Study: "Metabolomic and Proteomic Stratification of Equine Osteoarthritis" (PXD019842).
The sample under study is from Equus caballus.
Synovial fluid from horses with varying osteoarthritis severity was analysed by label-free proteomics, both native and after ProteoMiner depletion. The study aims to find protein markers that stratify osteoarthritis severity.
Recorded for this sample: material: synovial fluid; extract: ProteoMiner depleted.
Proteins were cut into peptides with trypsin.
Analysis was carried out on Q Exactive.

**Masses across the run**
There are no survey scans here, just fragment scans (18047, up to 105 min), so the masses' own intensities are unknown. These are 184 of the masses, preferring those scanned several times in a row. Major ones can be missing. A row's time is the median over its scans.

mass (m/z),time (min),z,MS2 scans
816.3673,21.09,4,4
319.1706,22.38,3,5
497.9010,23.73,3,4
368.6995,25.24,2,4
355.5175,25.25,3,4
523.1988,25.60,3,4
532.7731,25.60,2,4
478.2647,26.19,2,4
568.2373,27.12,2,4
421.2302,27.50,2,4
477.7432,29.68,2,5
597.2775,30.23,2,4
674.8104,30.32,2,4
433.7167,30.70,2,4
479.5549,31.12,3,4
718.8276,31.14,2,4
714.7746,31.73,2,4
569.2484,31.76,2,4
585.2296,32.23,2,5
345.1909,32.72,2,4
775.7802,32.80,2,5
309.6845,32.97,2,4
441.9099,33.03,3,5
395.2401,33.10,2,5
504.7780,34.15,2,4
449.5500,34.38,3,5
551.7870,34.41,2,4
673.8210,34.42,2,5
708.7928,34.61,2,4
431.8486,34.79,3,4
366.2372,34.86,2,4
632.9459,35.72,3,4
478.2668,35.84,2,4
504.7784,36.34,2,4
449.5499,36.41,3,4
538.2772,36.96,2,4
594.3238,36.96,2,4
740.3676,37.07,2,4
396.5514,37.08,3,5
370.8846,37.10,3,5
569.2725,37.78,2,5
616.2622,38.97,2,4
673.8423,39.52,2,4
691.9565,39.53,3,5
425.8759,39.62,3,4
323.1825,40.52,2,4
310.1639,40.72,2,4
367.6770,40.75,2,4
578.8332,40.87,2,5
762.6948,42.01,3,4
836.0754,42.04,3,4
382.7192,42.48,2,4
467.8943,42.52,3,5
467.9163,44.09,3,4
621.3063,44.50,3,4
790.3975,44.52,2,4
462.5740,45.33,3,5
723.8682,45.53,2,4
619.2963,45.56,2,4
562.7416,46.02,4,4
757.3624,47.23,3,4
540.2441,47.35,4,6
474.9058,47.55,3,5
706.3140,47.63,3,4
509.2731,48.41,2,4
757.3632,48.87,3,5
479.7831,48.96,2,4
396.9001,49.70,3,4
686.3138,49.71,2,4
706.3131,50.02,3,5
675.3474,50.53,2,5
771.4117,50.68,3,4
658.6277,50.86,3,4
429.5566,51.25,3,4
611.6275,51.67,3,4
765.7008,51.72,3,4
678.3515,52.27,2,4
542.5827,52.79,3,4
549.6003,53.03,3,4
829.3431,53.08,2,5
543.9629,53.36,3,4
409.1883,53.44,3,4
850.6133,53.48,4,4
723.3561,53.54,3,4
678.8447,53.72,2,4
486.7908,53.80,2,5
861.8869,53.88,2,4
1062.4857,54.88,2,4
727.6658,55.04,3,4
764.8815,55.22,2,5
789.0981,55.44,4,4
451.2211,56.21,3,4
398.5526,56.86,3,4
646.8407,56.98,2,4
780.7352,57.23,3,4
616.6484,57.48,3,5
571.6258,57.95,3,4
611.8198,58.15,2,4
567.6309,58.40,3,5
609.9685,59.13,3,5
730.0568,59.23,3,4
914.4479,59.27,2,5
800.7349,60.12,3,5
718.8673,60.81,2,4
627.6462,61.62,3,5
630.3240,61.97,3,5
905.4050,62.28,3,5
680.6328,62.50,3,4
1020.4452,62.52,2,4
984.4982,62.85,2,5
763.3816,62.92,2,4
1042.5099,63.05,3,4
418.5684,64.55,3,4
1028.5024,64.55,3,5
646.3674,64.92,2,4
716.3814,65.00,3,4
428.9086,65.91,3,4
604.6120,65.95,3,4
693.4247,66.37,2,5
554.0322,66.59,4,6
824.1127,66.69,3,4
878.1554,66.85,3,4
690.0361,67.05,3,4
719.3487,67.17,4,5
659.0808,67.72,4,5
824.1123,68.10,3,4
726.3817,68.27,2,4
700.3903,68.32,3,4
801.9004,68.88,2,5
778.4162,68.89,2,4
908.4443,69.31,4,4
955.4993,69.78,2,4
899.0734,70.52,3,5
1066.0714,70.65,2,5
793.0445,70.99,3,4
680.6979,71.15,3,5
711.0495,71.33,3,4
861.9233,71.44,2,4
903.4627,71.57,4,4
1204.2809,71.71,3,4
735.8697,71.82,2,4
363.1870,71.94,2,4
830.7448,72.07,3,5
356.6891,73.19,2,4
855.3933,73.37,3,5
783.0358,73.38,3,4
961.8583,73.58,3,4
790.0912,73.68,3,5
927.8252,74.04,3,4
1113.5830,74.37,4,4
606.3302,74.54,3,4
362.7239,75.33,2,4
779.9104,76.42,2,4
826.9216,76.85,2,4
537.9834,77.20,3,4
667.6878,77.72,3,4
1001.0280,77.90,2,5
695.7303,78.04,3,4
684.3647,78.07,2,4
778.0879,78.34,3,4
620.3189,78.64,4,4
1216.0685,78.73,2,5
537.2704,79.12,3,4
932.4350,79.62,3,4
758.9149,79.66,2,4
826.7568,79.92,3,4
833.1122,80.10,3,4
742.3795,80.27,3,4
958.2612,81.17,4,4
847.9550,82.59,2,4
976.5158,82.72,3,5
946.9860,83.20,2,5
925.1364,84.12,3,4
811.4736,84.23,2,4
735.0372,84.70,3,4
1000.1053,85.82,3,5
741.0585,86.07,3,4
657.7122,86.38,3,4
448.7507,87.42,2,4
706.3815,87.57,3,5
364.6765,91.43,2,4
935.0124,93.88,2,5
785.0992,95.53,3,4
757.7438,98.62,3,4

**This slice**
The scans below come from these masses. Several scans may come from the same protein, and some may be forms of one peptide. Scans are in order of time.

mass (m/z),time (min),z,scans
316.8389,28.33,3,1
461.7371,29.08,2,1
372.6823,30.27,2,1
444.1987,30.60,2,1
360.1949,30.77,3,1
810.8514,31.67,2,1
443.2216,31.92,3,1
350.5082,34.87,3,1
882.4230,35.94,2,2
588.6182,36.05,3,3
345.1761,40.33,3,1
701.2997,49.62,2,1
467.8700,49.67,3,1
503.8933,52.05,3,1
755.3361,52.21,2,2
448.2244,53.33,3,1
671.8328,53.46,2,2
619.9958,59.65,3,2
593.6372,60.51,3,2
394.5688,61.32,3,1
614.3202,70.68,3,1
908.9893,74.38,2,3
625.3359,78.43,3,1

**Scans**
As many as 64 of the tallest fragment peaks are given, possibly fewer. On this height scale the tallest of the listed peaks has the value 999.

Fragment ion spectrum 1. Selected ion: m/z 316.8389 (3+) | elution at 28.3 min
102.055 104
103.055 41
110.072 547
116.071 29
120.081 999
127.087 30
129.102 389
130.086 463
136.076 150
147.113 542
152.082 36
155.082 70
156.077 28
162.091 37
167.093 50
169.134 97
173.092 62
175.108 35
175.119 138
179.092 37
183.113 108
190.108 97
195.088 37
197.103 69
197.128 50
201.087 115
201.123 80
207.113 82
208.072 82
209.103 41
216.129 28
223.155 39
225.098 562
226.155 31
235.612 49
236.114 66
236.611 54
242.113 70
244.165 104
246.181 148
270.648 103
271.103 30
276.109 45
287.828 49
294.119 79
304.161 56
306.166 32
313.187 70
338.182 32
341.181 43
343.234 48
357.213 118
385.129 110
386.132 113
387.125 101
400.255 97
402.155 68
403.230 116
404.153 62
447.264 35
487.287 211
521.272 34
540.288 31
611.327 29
ID: SHIAHVER (99%)
Matched peaks:
175.12	y1
304.16	y2
403.23	y3
540.29	y4
270.65	y4++
611.33	y5
306.17	y5++
287.83	y7+++
225.10	b2
338.18	b3
197.10	a2
102.06	E immonium
110.07	H immonium

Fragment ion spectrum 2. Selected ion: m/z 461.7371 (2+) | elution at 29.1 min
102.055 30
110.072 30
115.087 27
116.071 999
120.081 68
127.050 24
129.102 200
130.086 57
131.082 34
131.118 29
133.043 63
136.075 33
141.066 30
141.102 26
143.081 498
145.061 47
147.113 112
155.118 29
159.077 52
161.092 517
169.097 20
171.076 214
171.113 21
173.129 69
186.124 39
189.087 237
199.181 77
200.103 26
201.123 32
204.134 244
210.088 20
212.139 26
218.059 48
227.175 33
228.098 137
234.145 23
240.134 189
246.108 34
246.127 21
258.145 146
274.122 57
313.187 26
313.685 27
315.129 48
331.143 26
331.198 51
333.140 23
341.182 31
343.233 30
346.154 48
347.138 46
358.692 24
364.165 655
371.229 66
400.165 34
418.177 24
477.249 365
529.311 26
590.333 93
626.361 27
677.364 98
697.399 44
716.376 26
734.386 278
ID: STGSIIC[+57.0215]GK (99%)
Matched peaks:
147.11	y1
204.13	y2
364.17	y3
477.25	y4
590.33	y5
677.36	y6
734.39	y7
189.09	b2
246.11	b3
333.14	b4
129.10	y1-H2O
130.09	y1-NH3
186.12	y2-H2O
346.15	y3-H2O
347.14	y3-NH3
716.38	y7-H2O
358.69	y7-H2O++
171.08	b2-H2O
228.10	b3-H2O
315.13	b4-H2O
161.09	a2
127.05	GS-H2O internal
131.08	TG-CO internal
141.07	TG-H2O internal
145.06	GS internal
159.08	TG internal
173.13	SI-CO internal
199.18	II-CO internal
201.12	SI internal
218.06	C[+57.0215]G internal
227.18	II internal
240.13	GSI-H2O internal
246.13	IC[+57.0215]-CO internal
258.15	GSI internal
274.12	IC[+57.0215] internal
331.14	IC[+57.0215]G internal
371.23	GSII internal
133.04	C(cam) immonium

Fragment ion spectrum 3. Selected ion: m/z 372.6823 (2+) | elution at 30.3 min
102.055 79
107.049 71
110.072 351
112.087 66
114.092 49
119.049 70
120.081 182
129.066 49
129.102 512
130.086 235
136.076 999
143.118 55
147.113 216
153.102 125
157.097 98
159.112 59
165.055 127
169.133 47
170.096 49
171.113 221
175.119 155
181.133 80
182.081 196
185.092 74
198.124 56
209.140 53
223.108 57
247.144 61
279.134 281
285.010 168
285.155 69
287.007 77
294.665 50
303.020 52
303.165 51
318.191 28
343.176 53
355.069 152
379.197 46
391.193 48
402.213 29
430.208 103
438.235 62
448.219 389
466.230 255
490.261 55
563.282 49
ID: SPPPSPY (85%)
Matched peaks:
182.08	y1
279.13	y2
185.09	b2
379.20	b4
466.23	b5
563.28	b6
448.22	b5-H2O
157.10	a2
438.24	a5
136.08	Y immonium

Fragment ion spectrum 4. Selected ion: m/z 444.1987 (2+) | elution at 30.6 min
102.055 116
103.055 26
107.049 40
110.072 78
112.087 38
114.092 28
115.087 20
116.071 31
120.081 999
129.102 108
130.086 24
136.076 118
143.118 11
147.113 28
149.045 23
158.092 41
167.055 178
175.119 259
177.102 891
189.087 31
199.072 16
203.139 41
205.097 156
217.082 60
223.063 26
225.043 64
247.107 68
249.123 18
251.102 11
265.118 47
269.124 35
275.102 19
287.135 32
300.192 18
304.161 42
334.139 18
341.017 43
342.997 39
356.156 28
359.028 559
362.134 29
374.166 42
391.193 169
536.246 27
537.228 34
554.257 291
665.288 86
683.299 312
ID: GFEYSER (99%)
Matched peaks:
175.12	y1
304.16	y2
391.19	y3
554.26	y4
683.30	y5
205.10	b2
334.14	b3
158.09	y1-NH3
287.14	y2-NH3
374.17	y3-NH3
536.25	y4-H2O
537.23	y4-NH3
665.29	y5-H2O
177.10	a2
189.09	SE-CO internal
199.07	SE-H2O internal
217.08	SE internal
251.10	YS internal
102.06	E immonium
112.09	R-NH3 immonium
120.08	F immonium
136.08	Y immonium

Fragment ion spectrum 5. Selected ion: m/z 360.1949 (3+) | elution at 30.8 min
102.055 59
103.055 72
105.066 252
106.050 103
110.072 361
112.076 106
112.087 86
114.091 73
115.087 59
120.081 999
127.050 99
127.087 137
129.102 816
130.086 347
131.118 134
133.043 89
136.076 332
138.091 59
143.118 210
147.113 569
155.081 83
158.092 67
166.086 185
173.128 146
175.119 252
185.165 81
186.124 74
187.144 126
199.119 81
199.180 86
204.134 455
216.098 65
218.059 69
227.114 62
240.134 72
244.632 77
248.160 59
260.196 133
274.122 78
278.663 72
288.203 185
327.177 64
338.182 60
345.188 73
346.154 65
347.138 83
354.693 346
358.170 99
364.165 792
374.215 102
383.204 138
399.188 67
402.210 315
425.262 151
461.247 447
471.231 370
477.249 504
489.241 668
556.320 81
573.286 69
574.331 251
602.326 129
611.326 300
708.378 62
Compared with scan 2, the neutral mass is about 156.10 Da heavier. The peaks in common include scan 2's y1, y2, y3 and y4. Shifted by that mass: that scan's b2 to 345.19 (b3 here), b3 to 402.21 (b4 here), b4 to 489.24 (b5 here).
ID: RSTGSIIC[+57.0215]GK (99%)
Matched peaks:
147.11	y1
204.13	y2
364.17	y3
477.25	y4
345.19	b3
402.21	b4
489.24	b5
602.33	b6
129.10	y1-H2O
130.09	y1-NH3
186.12	y2-H2O
346.15	y3-H2O
347.14	y3-NH3
227.11	b2-NH3
327.18	b3-H2O
471.23	b5-H2O
374.22	a4
461.25	a5
574.33	a6
112.09	R-NH3 immonium
133.04	C(cam) immonium

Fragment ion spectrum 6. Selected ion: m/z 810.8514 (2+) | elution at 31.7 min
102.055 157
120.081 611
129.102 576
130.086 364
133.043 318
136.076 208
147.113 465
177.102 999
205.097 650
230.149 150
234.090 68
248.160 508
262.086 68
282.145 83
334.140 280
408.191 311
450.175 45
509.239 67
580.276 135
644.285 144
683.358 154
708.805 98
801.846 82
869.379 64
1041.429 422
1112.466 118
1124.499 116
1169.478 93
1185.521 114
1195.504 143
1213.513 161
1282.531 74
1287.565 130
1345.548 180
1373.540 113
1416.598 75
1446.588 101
Against scan 4, this peptide measures about 733.31 Da heavier. Shared peaks include scan 4's b2 and b3. Moved by the same mass: that scan's y3 to 1124.50 (y10 here), y4 to 1287.57 (y11 here), y5 to 1416.60 (y12 here).
ID: GFEYSERGDATC[+57.0215]TK (99%)
Matched peaks:
147.11	y1
248.16	y2
408.19	y3
509.24	y4
580.28	y5
1124.50	y10
1287.57	y11
644.29	y11++
1416.60	y12
708.81	y12++
205.10	b2
334.14	b3
869.38	b7
1041.43	b9
1112.47	b10
1213.51	b11
1373.54	b12
129.10	y1-H2O
130.09	y1-NH3
230.15	y2-H2O
1195.50	b11-H2O
177.10	a2
1185.52	a11
1345.55	a12
801.85	p-H2O++
234.09	TC[+57.0215]-CO internal
262.09	TC[+57.0215] internal
102.06	E immonium
120.08	F immonium
133.04	C(cam) immonium
136.08	Y immonium

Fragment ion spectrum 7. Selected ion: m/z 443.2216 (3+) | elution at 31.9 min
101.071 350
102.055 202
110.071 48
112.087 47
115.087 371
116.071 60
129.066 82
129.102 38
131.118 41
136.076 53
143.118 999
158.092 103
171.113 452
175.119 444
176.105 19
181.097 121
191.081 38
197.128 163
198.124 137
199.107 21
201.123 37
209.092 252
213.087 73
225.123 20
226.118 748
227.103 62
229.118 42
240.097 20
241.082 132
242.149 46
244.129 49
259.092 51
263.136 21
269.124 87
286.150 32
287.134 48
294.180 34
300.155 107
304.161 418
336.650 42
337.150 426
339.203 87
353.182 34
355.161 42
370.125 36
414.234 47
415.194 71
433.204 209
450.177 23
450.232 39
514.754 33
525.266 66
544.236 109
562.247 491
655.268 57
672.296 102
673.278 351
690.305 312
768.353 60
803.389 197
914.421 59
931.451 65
ID: AVEPQLQEEER (99%)
Matched peaks:
175.12	y1
304.16	y2
433.20	y3
562.25	y4
690.31	y5
803.39	y6
931.45	y7
514.75	y8++
171.11	b2
300.16	b3
525.27	b5
158.09	y1-NH3
286.15	y2-H2O
287.13	y2-NH3
415.19	y3-H2O
544.24	y4-H2O
672.30	y5-H2O
673.28	y5-NH3
336.65	y5-H2O++
914.42	y7-NH3
143.12	a2
198.12	PQ-CO internal
199.11	EP-CO internal
201.12	VE-CO internal
209.09	EP-H2O internal
226.12	PQ internal
227.10	EP internal
229.12	VE internal
241.08	EE-H2O internal
242.15	QL internal
259.09	EE internal
337.15	EPQ-H2O internal
339.20	PQL internal
355.16	EPQ internal
101.07	Q immonium
102.06	E immonium
112.09	R-NH3 immonium

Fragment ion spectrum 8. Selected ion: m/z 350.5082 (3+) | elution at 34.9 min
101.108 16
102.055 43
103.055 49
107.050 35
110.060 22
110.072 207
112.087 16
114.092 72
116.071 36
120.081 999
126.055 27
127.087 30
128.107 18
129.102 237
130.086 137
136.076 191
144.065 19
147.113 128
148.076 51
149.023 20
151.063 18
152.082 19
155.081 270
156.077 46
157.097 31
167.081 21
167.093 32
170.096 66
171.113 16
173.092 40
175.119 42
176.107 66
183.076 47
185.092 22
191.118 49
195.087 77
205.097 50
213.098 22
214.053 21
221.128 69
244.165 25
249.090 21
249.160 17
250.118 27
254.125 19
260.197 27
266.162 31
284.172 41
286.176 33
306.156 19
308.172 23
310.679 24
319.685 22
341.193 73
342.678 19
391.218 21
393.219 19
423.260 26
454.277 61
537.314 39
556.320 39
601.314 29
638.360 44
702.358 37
ID: EAFTM[+15.9949]IGHK (99%)
Matched peaks:
147.11	y1
284.17	y2
341.19	y3
454.28	y4
601.31	y5
702.36	y6
129.10	y1-H2O
130.09	y1-NH3
266.16	y2-H2O
537.31	y5-CH4SO
638.36	y6-CH4SO
342.68	y6-H2O++
183.08	b2-H2O
102.06	a1
173.09	a2
167.09	GH-CO internal
171.11	IG internal
195.09	GH internal
249.09	TM[+15.9949] internal
308.17	IGH internal
101.11	K immonium
110.07	H immonium
120.08	F immonium

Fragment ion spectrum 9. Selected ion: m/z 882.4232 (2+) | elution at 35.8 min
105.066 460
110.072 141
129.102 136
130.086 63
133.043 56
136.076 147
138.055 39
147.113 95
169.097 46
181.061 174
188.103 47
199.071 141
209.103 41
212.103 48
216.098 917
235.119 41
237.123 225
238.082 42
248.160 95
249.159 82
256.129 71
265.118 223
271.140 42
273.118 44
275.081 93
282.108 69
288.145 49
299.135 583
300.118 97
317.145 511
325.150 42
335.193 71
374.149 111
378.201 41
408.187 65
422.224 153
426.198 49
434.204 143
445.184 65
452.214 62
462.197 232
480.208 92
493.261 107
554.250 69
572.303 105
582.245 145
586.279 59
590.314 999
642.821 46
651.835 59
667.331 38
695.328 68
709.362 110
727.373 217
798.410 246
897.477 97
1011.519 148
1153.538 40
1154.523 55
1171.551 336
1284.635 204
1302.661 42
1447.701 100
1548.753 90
ID: SQTYIC[+57.0215]NVAHPASSTK (99%)
Matched peaks:
147.11	y1
248.16	y2
335.19	y3
422.22	y4
493.26	y5
590.31	y6
727.37	y7
798.41	y8
897.48	y9
1011.52	y10
1171.55	y11
586.28	y11++
1284.64	y12
642.82	y12++
1447.70	y13
1548.75	y14
216.10	b2
317.15	b3
480.21	b4
129.10	y1-H2O
130.09	y1-NH3
572.30	y6-H2O
709.36	y7-H2O
1153.54	y11-H2O
1154.52	y11-NH3
199.07	b2-NH3
299.14	b3-H2O
300.12	b3-NH3
462.20	b4-H2O
188.10	a2
452.21	a4
169.10	PA internal
209.10	AH internal
235.12	HP internal
237.12	TY-CO internal
256.13	PAS internal
265.12	TY internal
275.08	C[+57.0215]N internal
374.15	C[+57.0215]NV internal
378.20	TYI internal
445.18	C[+57.0215]NVA internal
110.07	H immonium
133.04	C(cam) immonium
136.08	Y immonium

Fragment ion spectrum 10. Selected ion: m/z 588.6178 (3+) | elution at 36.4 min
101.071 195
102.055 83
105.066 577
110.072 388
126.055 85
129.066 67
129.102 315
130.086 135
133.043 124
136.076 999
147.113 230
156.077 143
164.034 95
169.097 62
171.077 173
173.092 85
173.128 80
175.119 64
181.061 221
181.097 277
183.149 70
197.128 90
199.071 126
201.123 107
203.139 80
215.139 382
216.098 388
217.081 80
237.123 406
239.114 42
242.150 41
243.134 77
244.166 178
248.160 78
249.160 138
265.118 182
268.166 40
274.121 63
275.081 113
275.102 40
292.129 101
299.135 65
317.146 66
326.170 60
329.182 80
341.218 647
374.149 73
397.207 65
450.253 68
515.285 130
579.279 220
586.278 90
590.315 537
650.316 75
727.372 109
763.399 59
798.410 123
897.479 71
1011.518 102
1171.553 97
The same neutral mass as scan 9, at another charge. Shared peaks include that scan's y2, y6, y7, y8, y9, y10, y11 and y11++.
ID: SQTYIC[+57.0215]NVAHPASSTK (99%)
Matched peaks:
147.11	y1
248.16	y2
590.32	y6
727.37	y7
798.41	y8
897.48	y9
1011.52	y10
1171.55	y11
586.28	y11++
216.10	b2
317.15	b3
129.10	y1-H2O
130.09	y1-NH3
199.07	b2-NH3
299.14	b3-H2O
374.15	C[+57.0215]NV internal
101.07	Q immonium
110.07	H immonium
133.04	C(cam) immonium
136.08	Y immonium

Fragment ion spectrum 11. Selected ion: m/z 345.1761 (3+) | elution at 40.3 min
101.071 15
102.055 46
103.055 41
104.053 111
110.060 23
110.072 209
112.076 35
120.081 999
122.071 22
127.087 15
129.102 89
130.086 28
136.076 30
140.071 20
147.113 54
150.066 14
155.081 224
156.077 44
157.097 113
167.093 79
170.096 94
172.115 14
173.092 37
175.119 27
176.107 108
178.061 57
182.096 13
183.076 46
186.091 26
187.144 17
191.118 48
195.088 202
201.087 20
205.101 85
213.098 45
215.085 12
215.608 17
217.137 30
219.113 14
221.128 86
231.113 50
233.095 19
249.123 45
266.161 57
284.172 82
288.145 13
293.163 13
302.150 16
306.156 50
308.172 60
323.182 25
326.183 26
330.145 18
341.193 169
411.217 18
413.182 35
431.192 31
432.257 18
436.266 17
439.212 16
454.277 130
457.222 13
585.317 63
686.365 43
Compared with scan 8, this peptide measures about 16.00 Da lighter. Recurring here: that scan's y1, y2, y3 and y4. Moved by the same mass: that scan's y5 to 585.32, y6 to 686.37.
ID: EAFTMIGHK (99%)
Matched peaks:
147.11	y1
284.17	y2
341.19	y3
454.28	y4
585.32	y5
293.16	y5++
686.37	y6
201.09	b2
129.10	y1-H2O
130.09	y1-NH3
266.16	y2-H2O
323.18	y3-H2O
436.27	y4-H2O
183.08	b2-H2O
330.15	b3-H2O
431.19	b4-H2O
102.06	a1
173.09	a2
167.09	GH-CO internal
191.12	AF-CO internal
195.09	GH internal
205.10	TM-CO internal
215.09	TM-H2O internal
219.11	AF internal
221.13	FT-CO internal
231.11	FT-H2O internal
233.10	TM internal
249.12	FT internal
308.17	IGH internal
439.21	MIGH internal
104.05	M immonium
110.07	H immonium
120.08	F immonium

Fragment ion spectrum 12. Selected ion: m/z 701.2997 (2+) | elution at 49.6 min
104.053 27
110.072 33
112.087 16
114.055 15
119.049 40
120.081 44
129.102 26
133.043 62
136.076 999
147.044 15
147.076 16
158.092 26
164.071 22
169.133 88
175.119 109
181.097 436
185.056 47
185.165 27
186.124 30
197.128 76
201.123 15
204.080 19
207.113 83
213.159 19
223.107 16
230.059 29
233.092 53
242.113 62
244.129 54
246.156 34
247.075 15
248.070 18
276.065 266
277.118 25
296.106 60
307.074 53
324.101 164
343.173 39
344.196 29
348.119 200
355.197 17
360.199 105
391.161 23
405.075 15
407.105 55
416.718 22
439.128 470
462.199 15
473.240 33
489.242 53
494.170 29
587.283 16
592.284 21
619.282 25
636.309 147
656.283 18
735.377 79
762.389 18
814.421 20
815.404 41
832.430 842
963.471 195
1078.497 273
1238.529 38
ID: YC[+57.0215]DMPVFENAR (99%)
Matched peaks:
175.12	y1
246.16	y2
360.20	y3
489.24	y4
636.31	y5
735.38	y6
832.43	y7
416.72	y7++
963.47	y8
1078.50	y9
1238.53	y10
324.10	b2
439.13	b3
158.09	y1-NH3
343.17	y3-NH3
619.28	y5-NH3
814.42	y7-H2O
815.40	y7-NH3
296.11	a2
169.13	PV-CO internal
197.13	PV internal
247.08	DM internal
248.07	C[+57.0215]D-CO internal
276.07	C[+57.0215]D internal
277.12	FE internal
344.20	PVF internal
391.16	FEN internal
407.11	C[+57.0215]DM internal
462.20	FENA internal
473.24	PVFE internal
587.28	PVFEN internal
104.05	M immonium
112.09	R-NH3 immonium
120.08	F immonium
133.04	C(cam) immonium
136.08	Y immonium

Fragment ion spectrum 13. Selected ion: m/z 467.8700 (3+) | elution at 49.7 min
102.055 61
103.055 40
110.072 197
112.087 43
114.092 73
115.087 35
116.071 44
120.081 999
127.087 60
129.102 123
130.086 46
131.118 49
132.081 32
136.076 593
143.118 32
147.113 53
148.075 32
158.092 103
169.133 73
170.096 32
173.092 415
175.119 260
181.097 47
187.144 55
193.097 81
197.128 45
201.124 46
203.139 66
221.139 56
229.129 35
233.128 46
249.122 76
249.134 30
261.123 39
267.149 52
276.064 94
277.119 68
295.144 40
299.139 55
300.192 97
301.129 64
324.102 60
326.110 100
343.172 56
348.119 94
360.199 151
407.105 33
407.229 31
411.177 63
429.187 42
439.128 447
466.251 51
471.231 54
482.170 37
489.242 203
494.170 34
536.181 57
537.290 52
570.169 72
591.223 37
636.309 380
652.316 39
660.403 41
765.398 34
The same neutral mass as scan 12, at another charge and at about the same time. Shared peaks include scan 12's b2, b3, y1, y3, y4 and y5.
ID: YC[+57.0215]DMPVFENAR (99%)
Matched peaks:
175.12	y1
360.20	y3
489.24	y4
636.31	y5
324.10	b2
439.13	b3
570.17	b4
158.09	y1-NH3
229.13	y2-NH3
343.17	y3-NH3
471.23	y4-H2O
169.13	PV-CO internal
197.13	PV internal
249.12	FE-CO internal
276.06	C[+57.0215]D internal
277.12	FE internal
407.11	C[+57.0215]DM internal
102.06	E immonium
112.09	R-NH3 immonium
120.08	F immonium
136.08	Y immonium

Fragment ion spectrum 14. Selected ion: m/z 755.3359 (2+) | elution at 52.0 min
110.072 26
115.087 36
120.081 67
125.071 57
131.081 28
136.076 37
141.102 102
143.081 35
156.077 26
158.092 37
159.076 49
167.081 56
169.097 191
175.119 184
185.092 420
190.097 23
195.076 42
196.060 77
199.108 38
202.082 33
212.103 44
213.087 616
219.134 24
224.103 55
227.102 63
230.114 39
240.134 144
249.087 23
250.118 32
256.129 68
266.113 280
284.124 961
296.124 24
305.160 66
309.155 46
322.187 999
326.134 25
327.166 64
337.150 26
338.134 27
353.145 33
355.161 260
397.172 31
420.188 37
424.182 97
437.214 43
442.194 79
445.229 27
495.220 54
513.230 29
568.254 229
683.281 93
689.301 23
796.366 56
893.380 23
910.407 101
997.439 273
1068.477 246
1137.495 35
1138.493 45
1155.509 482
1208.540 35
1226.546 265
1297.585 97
ID: DPAASASNLDMDFR (99%)
Matched peaks:
175.12	y1
322.19	y2
437.21	y3
568.25	y4
683.28	y5
796.37	y6
910.41	y7
997.44	y8
1068.48	y9
1155.51	y10
1226.55	y11
1297.59	y12
213.09	b2
284.12	b3
355.16	b4
442.19	b5
513.23	b6
158.09	y1-NH3
305.16	y2-NH3
420.19	y3-NH3
893.38	y7-NH3
1137.50	y10-H2O
1208.54	y11-H2O
195.08	b2-H2O
266.11	b3-H2O
337.15	b4-H2O
424.18	b5-H2O
495.22	b6-H2O
185.09	a2
256.13	a3
327.17	a4
115.09	AA-CO internal
131.08	AS-CO internal
141.10	PA-CO internal
143.08	AA internal
159.08	AS internal
169.10	PA internal
202.08	SN internal
212.10	AAS-H2O internal
230.11	AAS internal
240.13	PAA internal
120.08	F immonium
1138.49	y10-H2O isotope

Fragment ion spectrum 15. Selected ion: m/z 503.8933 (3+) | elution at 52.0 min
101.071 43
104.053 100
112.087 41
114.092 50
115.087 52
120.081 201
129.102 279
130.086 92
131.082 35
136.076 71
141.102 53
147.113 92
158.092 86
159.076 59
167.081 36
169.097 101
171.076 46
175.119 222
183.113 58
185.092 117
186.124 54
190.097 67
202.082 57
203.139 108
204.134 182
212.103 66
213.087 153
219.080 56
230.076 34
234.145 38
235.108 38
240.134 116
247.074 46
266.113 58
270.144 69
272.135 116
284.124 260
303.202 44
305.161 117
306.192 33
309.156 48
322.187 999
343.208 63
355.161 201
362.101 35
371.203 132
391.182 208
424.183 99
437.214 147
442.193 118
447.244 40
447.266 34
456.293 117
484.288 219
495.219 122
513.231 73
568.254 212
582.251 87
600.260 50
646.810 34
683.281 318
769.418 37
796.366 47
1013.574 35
The same neutral mass as scan 14, at another charge and at about the same time. Recurring here: scan 14's b5, b6, y1, y2, y3, y4, y5 and y6.
ID: DPAASASNLDMDFR (99%)
Matched peaks:
175.12	y1
322.19	y2
437.21	y3
568.25	y4
683.28	y5
796.37	y6
213.09	b2
284.12	b3
355.16	b4
442.19	b5
513.23	b6
600.26	b7
158.09	y1-NH3
305.16	y2-NH3
266.11	b3-H2O
424.18	b5-H2O
495.22	b6-H2O
582.25	b7-H2O
185.09	a2
131.08	AS-CO internal
141.10	PA-CO internal
159.08	AS internal
169.10	PA internal
202.08	SN internal
219.08	DM-CO internal
240.13	PAA internal
247.07	DM internal
362.10	DMD internal
104.05	M immonium
112.09	R-NH3 immonium
120.08	F immonium

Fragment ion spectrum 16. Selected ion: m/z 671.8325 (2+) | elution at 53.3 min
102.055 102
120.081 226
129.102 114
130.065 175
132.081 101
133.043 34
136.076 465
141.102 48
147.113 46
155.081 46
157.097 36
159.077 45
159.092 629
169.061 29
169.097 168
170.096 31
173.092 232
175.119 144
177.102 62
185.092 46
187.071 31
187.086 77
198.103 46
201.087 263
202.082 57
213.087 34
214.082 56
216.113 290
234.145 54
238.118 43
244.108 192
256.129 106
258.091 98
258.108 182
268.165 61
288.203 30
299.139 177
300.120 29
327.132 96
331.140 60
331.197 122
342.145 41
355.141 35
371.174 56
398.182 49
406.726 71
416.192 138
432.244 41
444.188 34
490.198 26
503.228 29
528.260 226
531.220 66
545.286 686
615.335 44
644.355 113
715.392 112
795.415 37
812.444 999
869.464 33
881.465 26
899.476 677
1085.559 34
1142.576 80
ID: AEGWSPAVPC[+57.0215]LR (99%)
Matched peaks:
175.12	y1
288.20	y2
545.29	y4
644.36	y5
715.39	y6
812.44	y7
406.73	y7++
899.48	y8
1085.56	y9
1142.58	y10
201.09	b2
258.11	b3
444.19	b4
531.22	b5
528.26	y4-NH3
795.42	y7-NH3
881.47	y8-H2O
173.09	a2
416.19	a4
503.23	a5
141.10	PA-CO internal
157.10	SP-CO internal
159.08	EG-CO internal
169.06	EG-H2O internal
169.10	PA internal
185.09	SP internal
187.07	EG internal
216.11	GW-CO internal
238.12	SPA-H2O internal
244.11	GW internal
256.13	SPA internal
258.09	PC[+57.0215] internal
268.17	PAV internal
331.14	GWS internal
371.17	WSP internal
102.06	E immonium
133.04	C(cam) immonium
159.09	W immonium

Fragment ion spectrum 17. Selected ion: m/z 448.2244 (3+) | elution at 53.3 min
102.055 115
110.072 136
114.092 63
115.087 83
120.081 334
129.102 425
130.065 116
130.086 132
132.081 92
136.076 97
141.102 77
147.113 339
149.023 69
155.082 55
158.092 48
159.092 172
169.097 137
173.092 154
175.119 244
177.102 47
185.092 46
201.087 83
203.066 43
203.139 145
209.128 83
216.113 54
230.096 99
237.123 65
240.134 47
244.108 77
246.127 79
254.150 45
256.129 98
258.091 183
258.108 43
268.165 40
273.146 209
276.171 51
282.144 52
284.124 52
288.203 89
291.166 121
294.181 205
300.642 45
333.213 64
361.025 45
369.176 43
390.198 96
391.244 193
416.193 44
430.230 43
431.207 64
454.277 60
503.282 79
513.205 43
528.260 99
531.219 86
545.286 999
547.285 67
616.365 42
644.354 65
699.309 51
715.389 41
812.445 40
The same neutral mass as scan 16, at another charge and at about the same time. The peaks in common include scan 16's b3, b5, y1, y2, y4, y5, y6 and y7.
ID: AEGWSPAVPC[+57.0215]LR (99%)
Matched peaks:
175.12	y1
288.20	y2
545.29	y4
273.15	y4++
644.35	y5
715.39	y6
812.45	y7
201.09	b2
258.11	b3
531.22	b5
699.31	b7
158.09	y1-NH3
431.21	y3-NH3
528.26	y4-NH3
513.21	b5-H2O
173.09	a2
256.13	SPA internal
268.17	PAV internal
102.06	E immonium
159.09	W immonium

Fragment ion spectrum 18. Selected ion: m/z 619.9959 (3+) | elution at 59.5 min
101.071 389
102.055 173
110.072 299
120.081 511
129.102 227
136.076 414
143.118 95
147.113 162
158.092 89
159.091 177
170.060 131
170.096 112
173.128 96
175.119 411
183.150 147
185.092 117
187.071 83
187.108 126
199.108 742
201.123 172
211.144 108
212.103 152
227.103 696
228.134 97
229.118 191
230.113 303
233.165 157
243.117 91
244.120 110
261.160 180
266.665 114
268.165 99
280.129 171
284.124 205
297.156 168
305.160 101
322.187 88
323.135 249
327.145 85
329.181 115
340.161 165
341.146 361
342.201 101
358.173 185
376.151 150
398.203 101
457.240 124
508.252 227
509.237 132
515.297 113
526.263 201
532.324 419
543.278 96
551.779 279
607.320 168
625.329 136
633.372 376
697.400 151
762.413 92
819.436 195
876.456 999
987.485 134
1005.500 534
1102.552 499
ID: QTQVSVLPEGGETPLFR (99%)
Matched peaks:
175.12	y1
322.19	y2
532.32	y4
266.67	y4++
633.37	y5
762.41	y6
819.44	y7
876.46	y8
1005.50	y9
1102.55	y10
551.78	y10++
230.11	b2
358.17	b3
457.24	b4
158.09	y1-NH3
305.16	y2-NH3
515.30	y4-NH3
987.49	y9-H2O
212.10	b2-H2O
340.16	b3-H2O
341.15	b3-NH3
526.26	b5-H2O
625.33	b6-H2O
101.07	a1
183.15	LP-CO internal
187.07	EG internal
187.11	VS internal
199.11	TP internal
211.14	LP internal
227.10	PE internal
228.13	QV internal
233.17	LF-CO internal
261.16	LF internal
284.12	PEG internal
329.18	TQV internal
102.06	E immonium
120.08	F immonium

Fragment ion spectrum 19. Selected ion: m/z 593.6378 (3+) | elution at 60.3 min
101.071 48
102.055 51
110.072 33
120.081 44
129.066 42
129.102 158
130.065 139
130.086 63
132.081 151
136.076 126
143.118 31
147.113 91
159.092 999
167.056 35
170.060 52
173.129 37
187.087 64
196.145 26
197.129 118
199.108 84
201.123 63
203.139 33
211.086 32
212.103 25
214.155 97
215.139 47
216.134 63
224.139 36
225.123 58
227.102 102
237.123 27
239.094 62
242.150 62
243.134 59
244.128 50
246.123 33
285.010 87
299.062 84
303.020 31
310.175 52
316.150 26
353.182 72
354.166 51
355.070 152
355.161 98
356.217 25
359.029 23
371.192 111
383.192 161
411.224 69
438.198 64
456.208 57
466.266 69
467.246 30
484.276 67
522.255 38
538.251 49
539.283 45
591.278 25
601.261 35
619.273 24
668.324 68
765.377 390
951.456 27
ID: QIEILSGSWPEQTYK (99%)
Matched peaks:
147.11	y1
310.18	y2
411.22	y3
539.28	y4
668.32	y5
765.38	y6
383.19	y6++
951.46	y7
242.15	b2
371.19	b3
484.28	b4
129.10	y1-H2O
130.09	y1-NH3
522.26	y4-NH3
224.14	b2-H2O
225.12	b2-NH3
353.18	b3-H2O
354.17	b3-NH3
466.27	b4-H2O
467.25	b4-NH3
101.07	a1
214.16	a2
173.13	LS-CO internal
199.11	PE-CO internal
201.12	LS internal
215.14	IE-CO internal
227.10	PE internal
243.13	IE internal
355.16	PEQ internal
356.22	IEI internal
456.21	PEQT internal
619.27	PEQTY internal
102.06	E immonium
136.08	Y immonium
159.09	W immonium

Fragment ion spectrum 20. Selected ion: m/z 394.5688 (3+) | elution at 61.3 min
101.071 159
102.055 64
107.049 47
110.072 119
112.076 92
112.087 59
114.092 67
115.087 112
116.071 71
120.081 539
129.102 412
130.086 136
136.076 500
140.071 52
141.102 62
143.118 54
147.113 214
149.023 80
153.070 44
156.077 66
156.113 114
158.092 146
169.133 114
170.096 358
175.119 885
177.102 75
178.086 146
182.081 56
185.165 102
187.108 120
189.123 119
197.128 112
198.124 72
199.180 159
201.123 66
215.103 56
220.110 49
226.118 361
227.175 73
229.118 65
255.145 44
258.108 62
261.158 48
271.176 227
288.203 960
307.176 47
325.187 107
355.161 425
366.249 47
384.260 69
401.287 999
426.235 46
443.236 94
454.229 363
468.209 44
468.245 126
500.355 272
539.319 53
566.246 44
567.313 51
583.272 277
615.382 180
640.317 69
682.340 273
ID: VPQELDVLLR (99%)
Matched peaks:
175.12	y1
288.20	y2
401.29	y3
500.36	y4
615.38	y5
197.13	b2
325.19	b3
454.23	b4
567.31	b5
682.34	b6
158.09	y1-NH3
271.18	y2-NH3
384.26	y3-NH3
307.18	b3-H2O
169.13	a2
426.24	a4
539.32	a5
187.11	DV-CO internal
198.12	PQ-CO internal
199.18	LL-CO internal
201.12	LD-CO internal
215.10	DV internal
226.12	PQ internal
227.18	LL internal
229.12	LD internal
258.11	QE internal
355.16	PQE internal
468.25	PQEL internal
583.27	PQELD internal
101.07	Q immonium
102.06	E immonium
112.09	R-NH3 immonium

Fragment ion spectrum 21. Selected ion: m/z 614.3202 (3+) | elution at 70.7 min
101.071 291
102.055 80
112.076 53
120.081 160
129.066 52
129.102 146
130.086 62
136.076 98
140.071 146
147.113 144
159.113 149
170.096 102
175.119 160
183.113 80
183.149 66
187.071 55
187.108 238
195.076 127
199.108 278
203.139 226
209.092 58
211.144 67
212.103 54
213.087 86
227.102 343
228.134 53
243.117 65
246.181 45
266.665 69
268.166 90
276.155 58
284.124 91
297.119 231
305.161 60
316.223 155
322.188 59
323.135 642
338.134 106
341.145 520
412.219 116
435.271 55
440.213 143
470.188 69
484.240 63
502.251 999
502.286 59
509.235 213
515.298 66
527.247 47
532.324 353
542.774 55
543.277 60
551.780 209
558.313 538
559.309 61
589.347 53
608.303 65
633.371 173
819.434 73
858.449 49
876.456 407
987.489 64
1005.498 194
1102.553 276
Compared with scan 18, the neutral mass is about 17.03 Da lighter. Shared peaks include scan 18's y4, y4++, y5, y7, y8, y9, y10 and y10++. Shifted by that mass: that scan's b2 to 213.09, b3 to 341.15, b4 to 440.21.
ID: [-17.0265]-QTQVSVLPEGGETPLFR (99%)
Matched peaks:
175.12	y1
322.19	y2
435.27	y3
532.32	y4
266.67	y4++
633.37	y5
819.43	y7
876.46	y8
1005.50	y9
1102.55	y10
551.78	y10++
213.09	b2
341.15	b3
440.21	b4
527.25	b5
305.16	y2-NH3
515.30	y4-NH3
858.45	y8-H2O
987.49	y9-H2O
542.77	y10-H2O++
195.08	b2-H2O
323.14	b3-H2O
509.24	b5-H2O
608.30	b6-H2O
412.22	a4
159.11	VS-CO internal
183.15	LP-CO internal
187.07	EG internal
187.11	VS internal
199.11	TP internal
209.09	PE-H2O internal
211.14	LP internal
227.10	PE internal
228.13	QV internal
284.12	PEG internal
470.19	PEGGE internal
101.07	Q immonium
102.06	E immonium
120.08	F immonium
543.28	y10-H2O++ isotope

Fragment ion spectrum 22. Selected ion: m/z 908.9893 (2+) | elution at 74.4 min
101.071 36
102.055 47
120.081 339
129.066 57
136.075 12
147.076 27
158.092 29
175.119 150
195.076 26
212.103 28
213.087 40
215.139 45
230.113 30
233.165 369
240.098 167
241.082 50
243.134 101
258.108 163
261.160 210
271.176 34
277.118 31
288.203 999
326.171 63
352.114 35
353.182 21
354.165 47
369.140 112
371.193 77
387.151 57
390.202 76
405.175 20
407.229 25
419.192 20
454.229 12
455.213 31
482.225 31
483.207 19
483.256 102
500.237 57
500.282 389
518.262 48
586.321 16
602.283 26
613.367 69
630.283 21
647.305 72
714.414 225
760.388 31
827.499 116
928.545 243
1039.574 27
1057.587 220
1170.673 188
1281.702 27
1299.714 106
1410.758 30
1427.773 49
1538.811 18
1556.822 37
ID: FLEQELETITIPDLR (99%)
Matched peaks:
175.12	y1
288.20	y2
500.28	y4
613.37	y5
714.41	y6
827.50	y7
928.55	y8
1057.59	y9
1170.67	y10
1299.71	y11
1427.77	y12
1556.82	y13
261.16	b2
390.20	b3
518.26	b4
647.31	b5
760.39	b6
158.09	y1-NH3
271.18	y2-NH3
483.26	y4-NH3
1039.57	y9-H2O
1281.70	y11-H2O
1410.76	y12-NH3
1538.81	y13-H2O
630.28	b5-NH3
233.17	a2
213.09	PD internal
215.14	TI internal
230.11	EQ-CO internal
240.10	EQ-H2O internal
243.13	LE internal
258.11	EQ internal
326.17	IPD internal
353.18	LEQ-H2O internal
369.14	EQE-H2O internal
371.19	LEQ internal
387.15	EQE internal
500.24	LEQE internal
101.07	Q immonium
102.06	E immonium
120.08	F immonium

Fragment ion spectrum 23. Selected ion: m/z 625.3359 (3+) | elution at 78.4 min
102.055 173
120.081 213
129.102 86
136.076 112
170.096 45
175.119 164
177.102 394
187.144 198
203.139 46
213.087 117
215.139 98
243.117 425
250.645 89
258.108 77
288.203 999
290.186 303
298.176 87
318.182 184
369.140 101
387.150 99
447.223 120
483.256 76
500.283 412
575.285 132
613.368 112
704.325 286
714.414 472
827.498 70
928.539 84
Relative to scan 22, this peptide measures about 57.02 Da heavier. Shared peaks include scan 22's y1, y2, y4, y5, y6, y7 and y8. Shifted by that mass: that scan's b2 to 318.18, b3 to 447.22, b4 to 575.29, b5 to 704.33.
ID: [+57.0215]-FLEQELETITIPDLR (75%)
Matched peaks:
175.12	y1
288.20	y2
500.28	y4
250.65	y4++
613.37	y5
714.41	y6
827.50	y7
928.54	y8
318.18	b2
447.22	b3
575.29	b4
704.33	b5
483.26	y4-NH3
177.10	a1
290.19	a2
187.14	TI-CO internal
213.09	PD internal
215.14	TI internal
258.11	EQ internal
369.14	EQE-H2O internal
387.15	EQE internal
102.06	E immonium
120.08	F immonium

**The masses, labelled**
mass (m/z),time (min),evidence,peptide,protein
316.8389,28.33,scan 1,SHIAHVER,GSN
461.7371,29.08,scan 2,STGSIIC[+57.0215]GK,CFH
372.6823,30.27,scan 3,SPPPSPY,PLTP
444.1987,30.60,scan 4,GFEYSER,CFH
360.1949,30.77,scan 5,RSTGSIIC[+57.0215]GK,CFH
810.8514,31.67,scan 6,GFEYSERGDATC[+57.0215]TK,CFH
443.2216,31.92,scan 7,AVEPQLQEEER,PLTP
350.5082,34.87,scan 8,EAFTM[+15.9949]IGHK,CFH
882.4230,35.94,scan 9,SQTYIC[+57.0215]NVAHPASSTK,IGHM
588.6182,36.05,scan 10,SQTYIC[+57.0215]NVAHPASSTK,IGHM
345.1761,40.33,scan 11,EAFTMIGHK,CFH
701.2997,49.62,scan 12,YC[+57.0215]DMPVFENAR,CFH
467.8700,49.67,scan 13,YC[+57.0215]DMPVFENAR,CFH
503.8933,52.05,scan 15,DPAASASNLDMDFR,PLTP
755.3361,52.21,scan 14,DPAASASNLDMDFR,PLTP
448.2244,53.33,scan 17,AEGWSPAVPC[+57.0215]LR,CFH
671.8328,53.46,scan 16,AEGWSPAVPC[+57.0215]LR,CFH
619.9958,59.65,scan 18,QTQVSVLPEGGETPLFR,GSN
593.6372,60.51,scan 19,QIEILSGSWPEQTYK,CFH
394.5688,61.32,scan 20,VPQELDVLLR,PLTP
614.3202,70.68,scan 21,[-17.0265]-QTQVSVLPEGGETPLFR,GSN
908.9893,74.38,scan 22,FLEQELETITIPDLR,PLTP
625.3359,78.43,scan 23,[+57.0215]-FLEQELETITIPDLR (uncertain),"PLTP, if the peptide is right"

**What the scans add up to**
- Scans 1, 18 and 21: 2 peptides of Gelsolin (GSN, Q28372). These scans cover residues 323-339 and 361-368 of its 731 residues.
- Scans 2, 4, 5, 6, 8, 11, 12, 13, 16, 17 and 19: 8 peptides of Complement factor H (CFH, F7E3H8). These scans cover residues 37-51, 248-261, 384-395, 516-526, 554-563 and 729-737 of its 1192 residues.
- Scans 3, 7, 14, 15, 20 and 22: 5 peptides of Phospholipid transfer protein (PLTP, F7CR03). These scans cover residues 2-8, 92-106, 273-286, 303-313 and 346-355 of its 547 residues. Scan 23 may belong here too.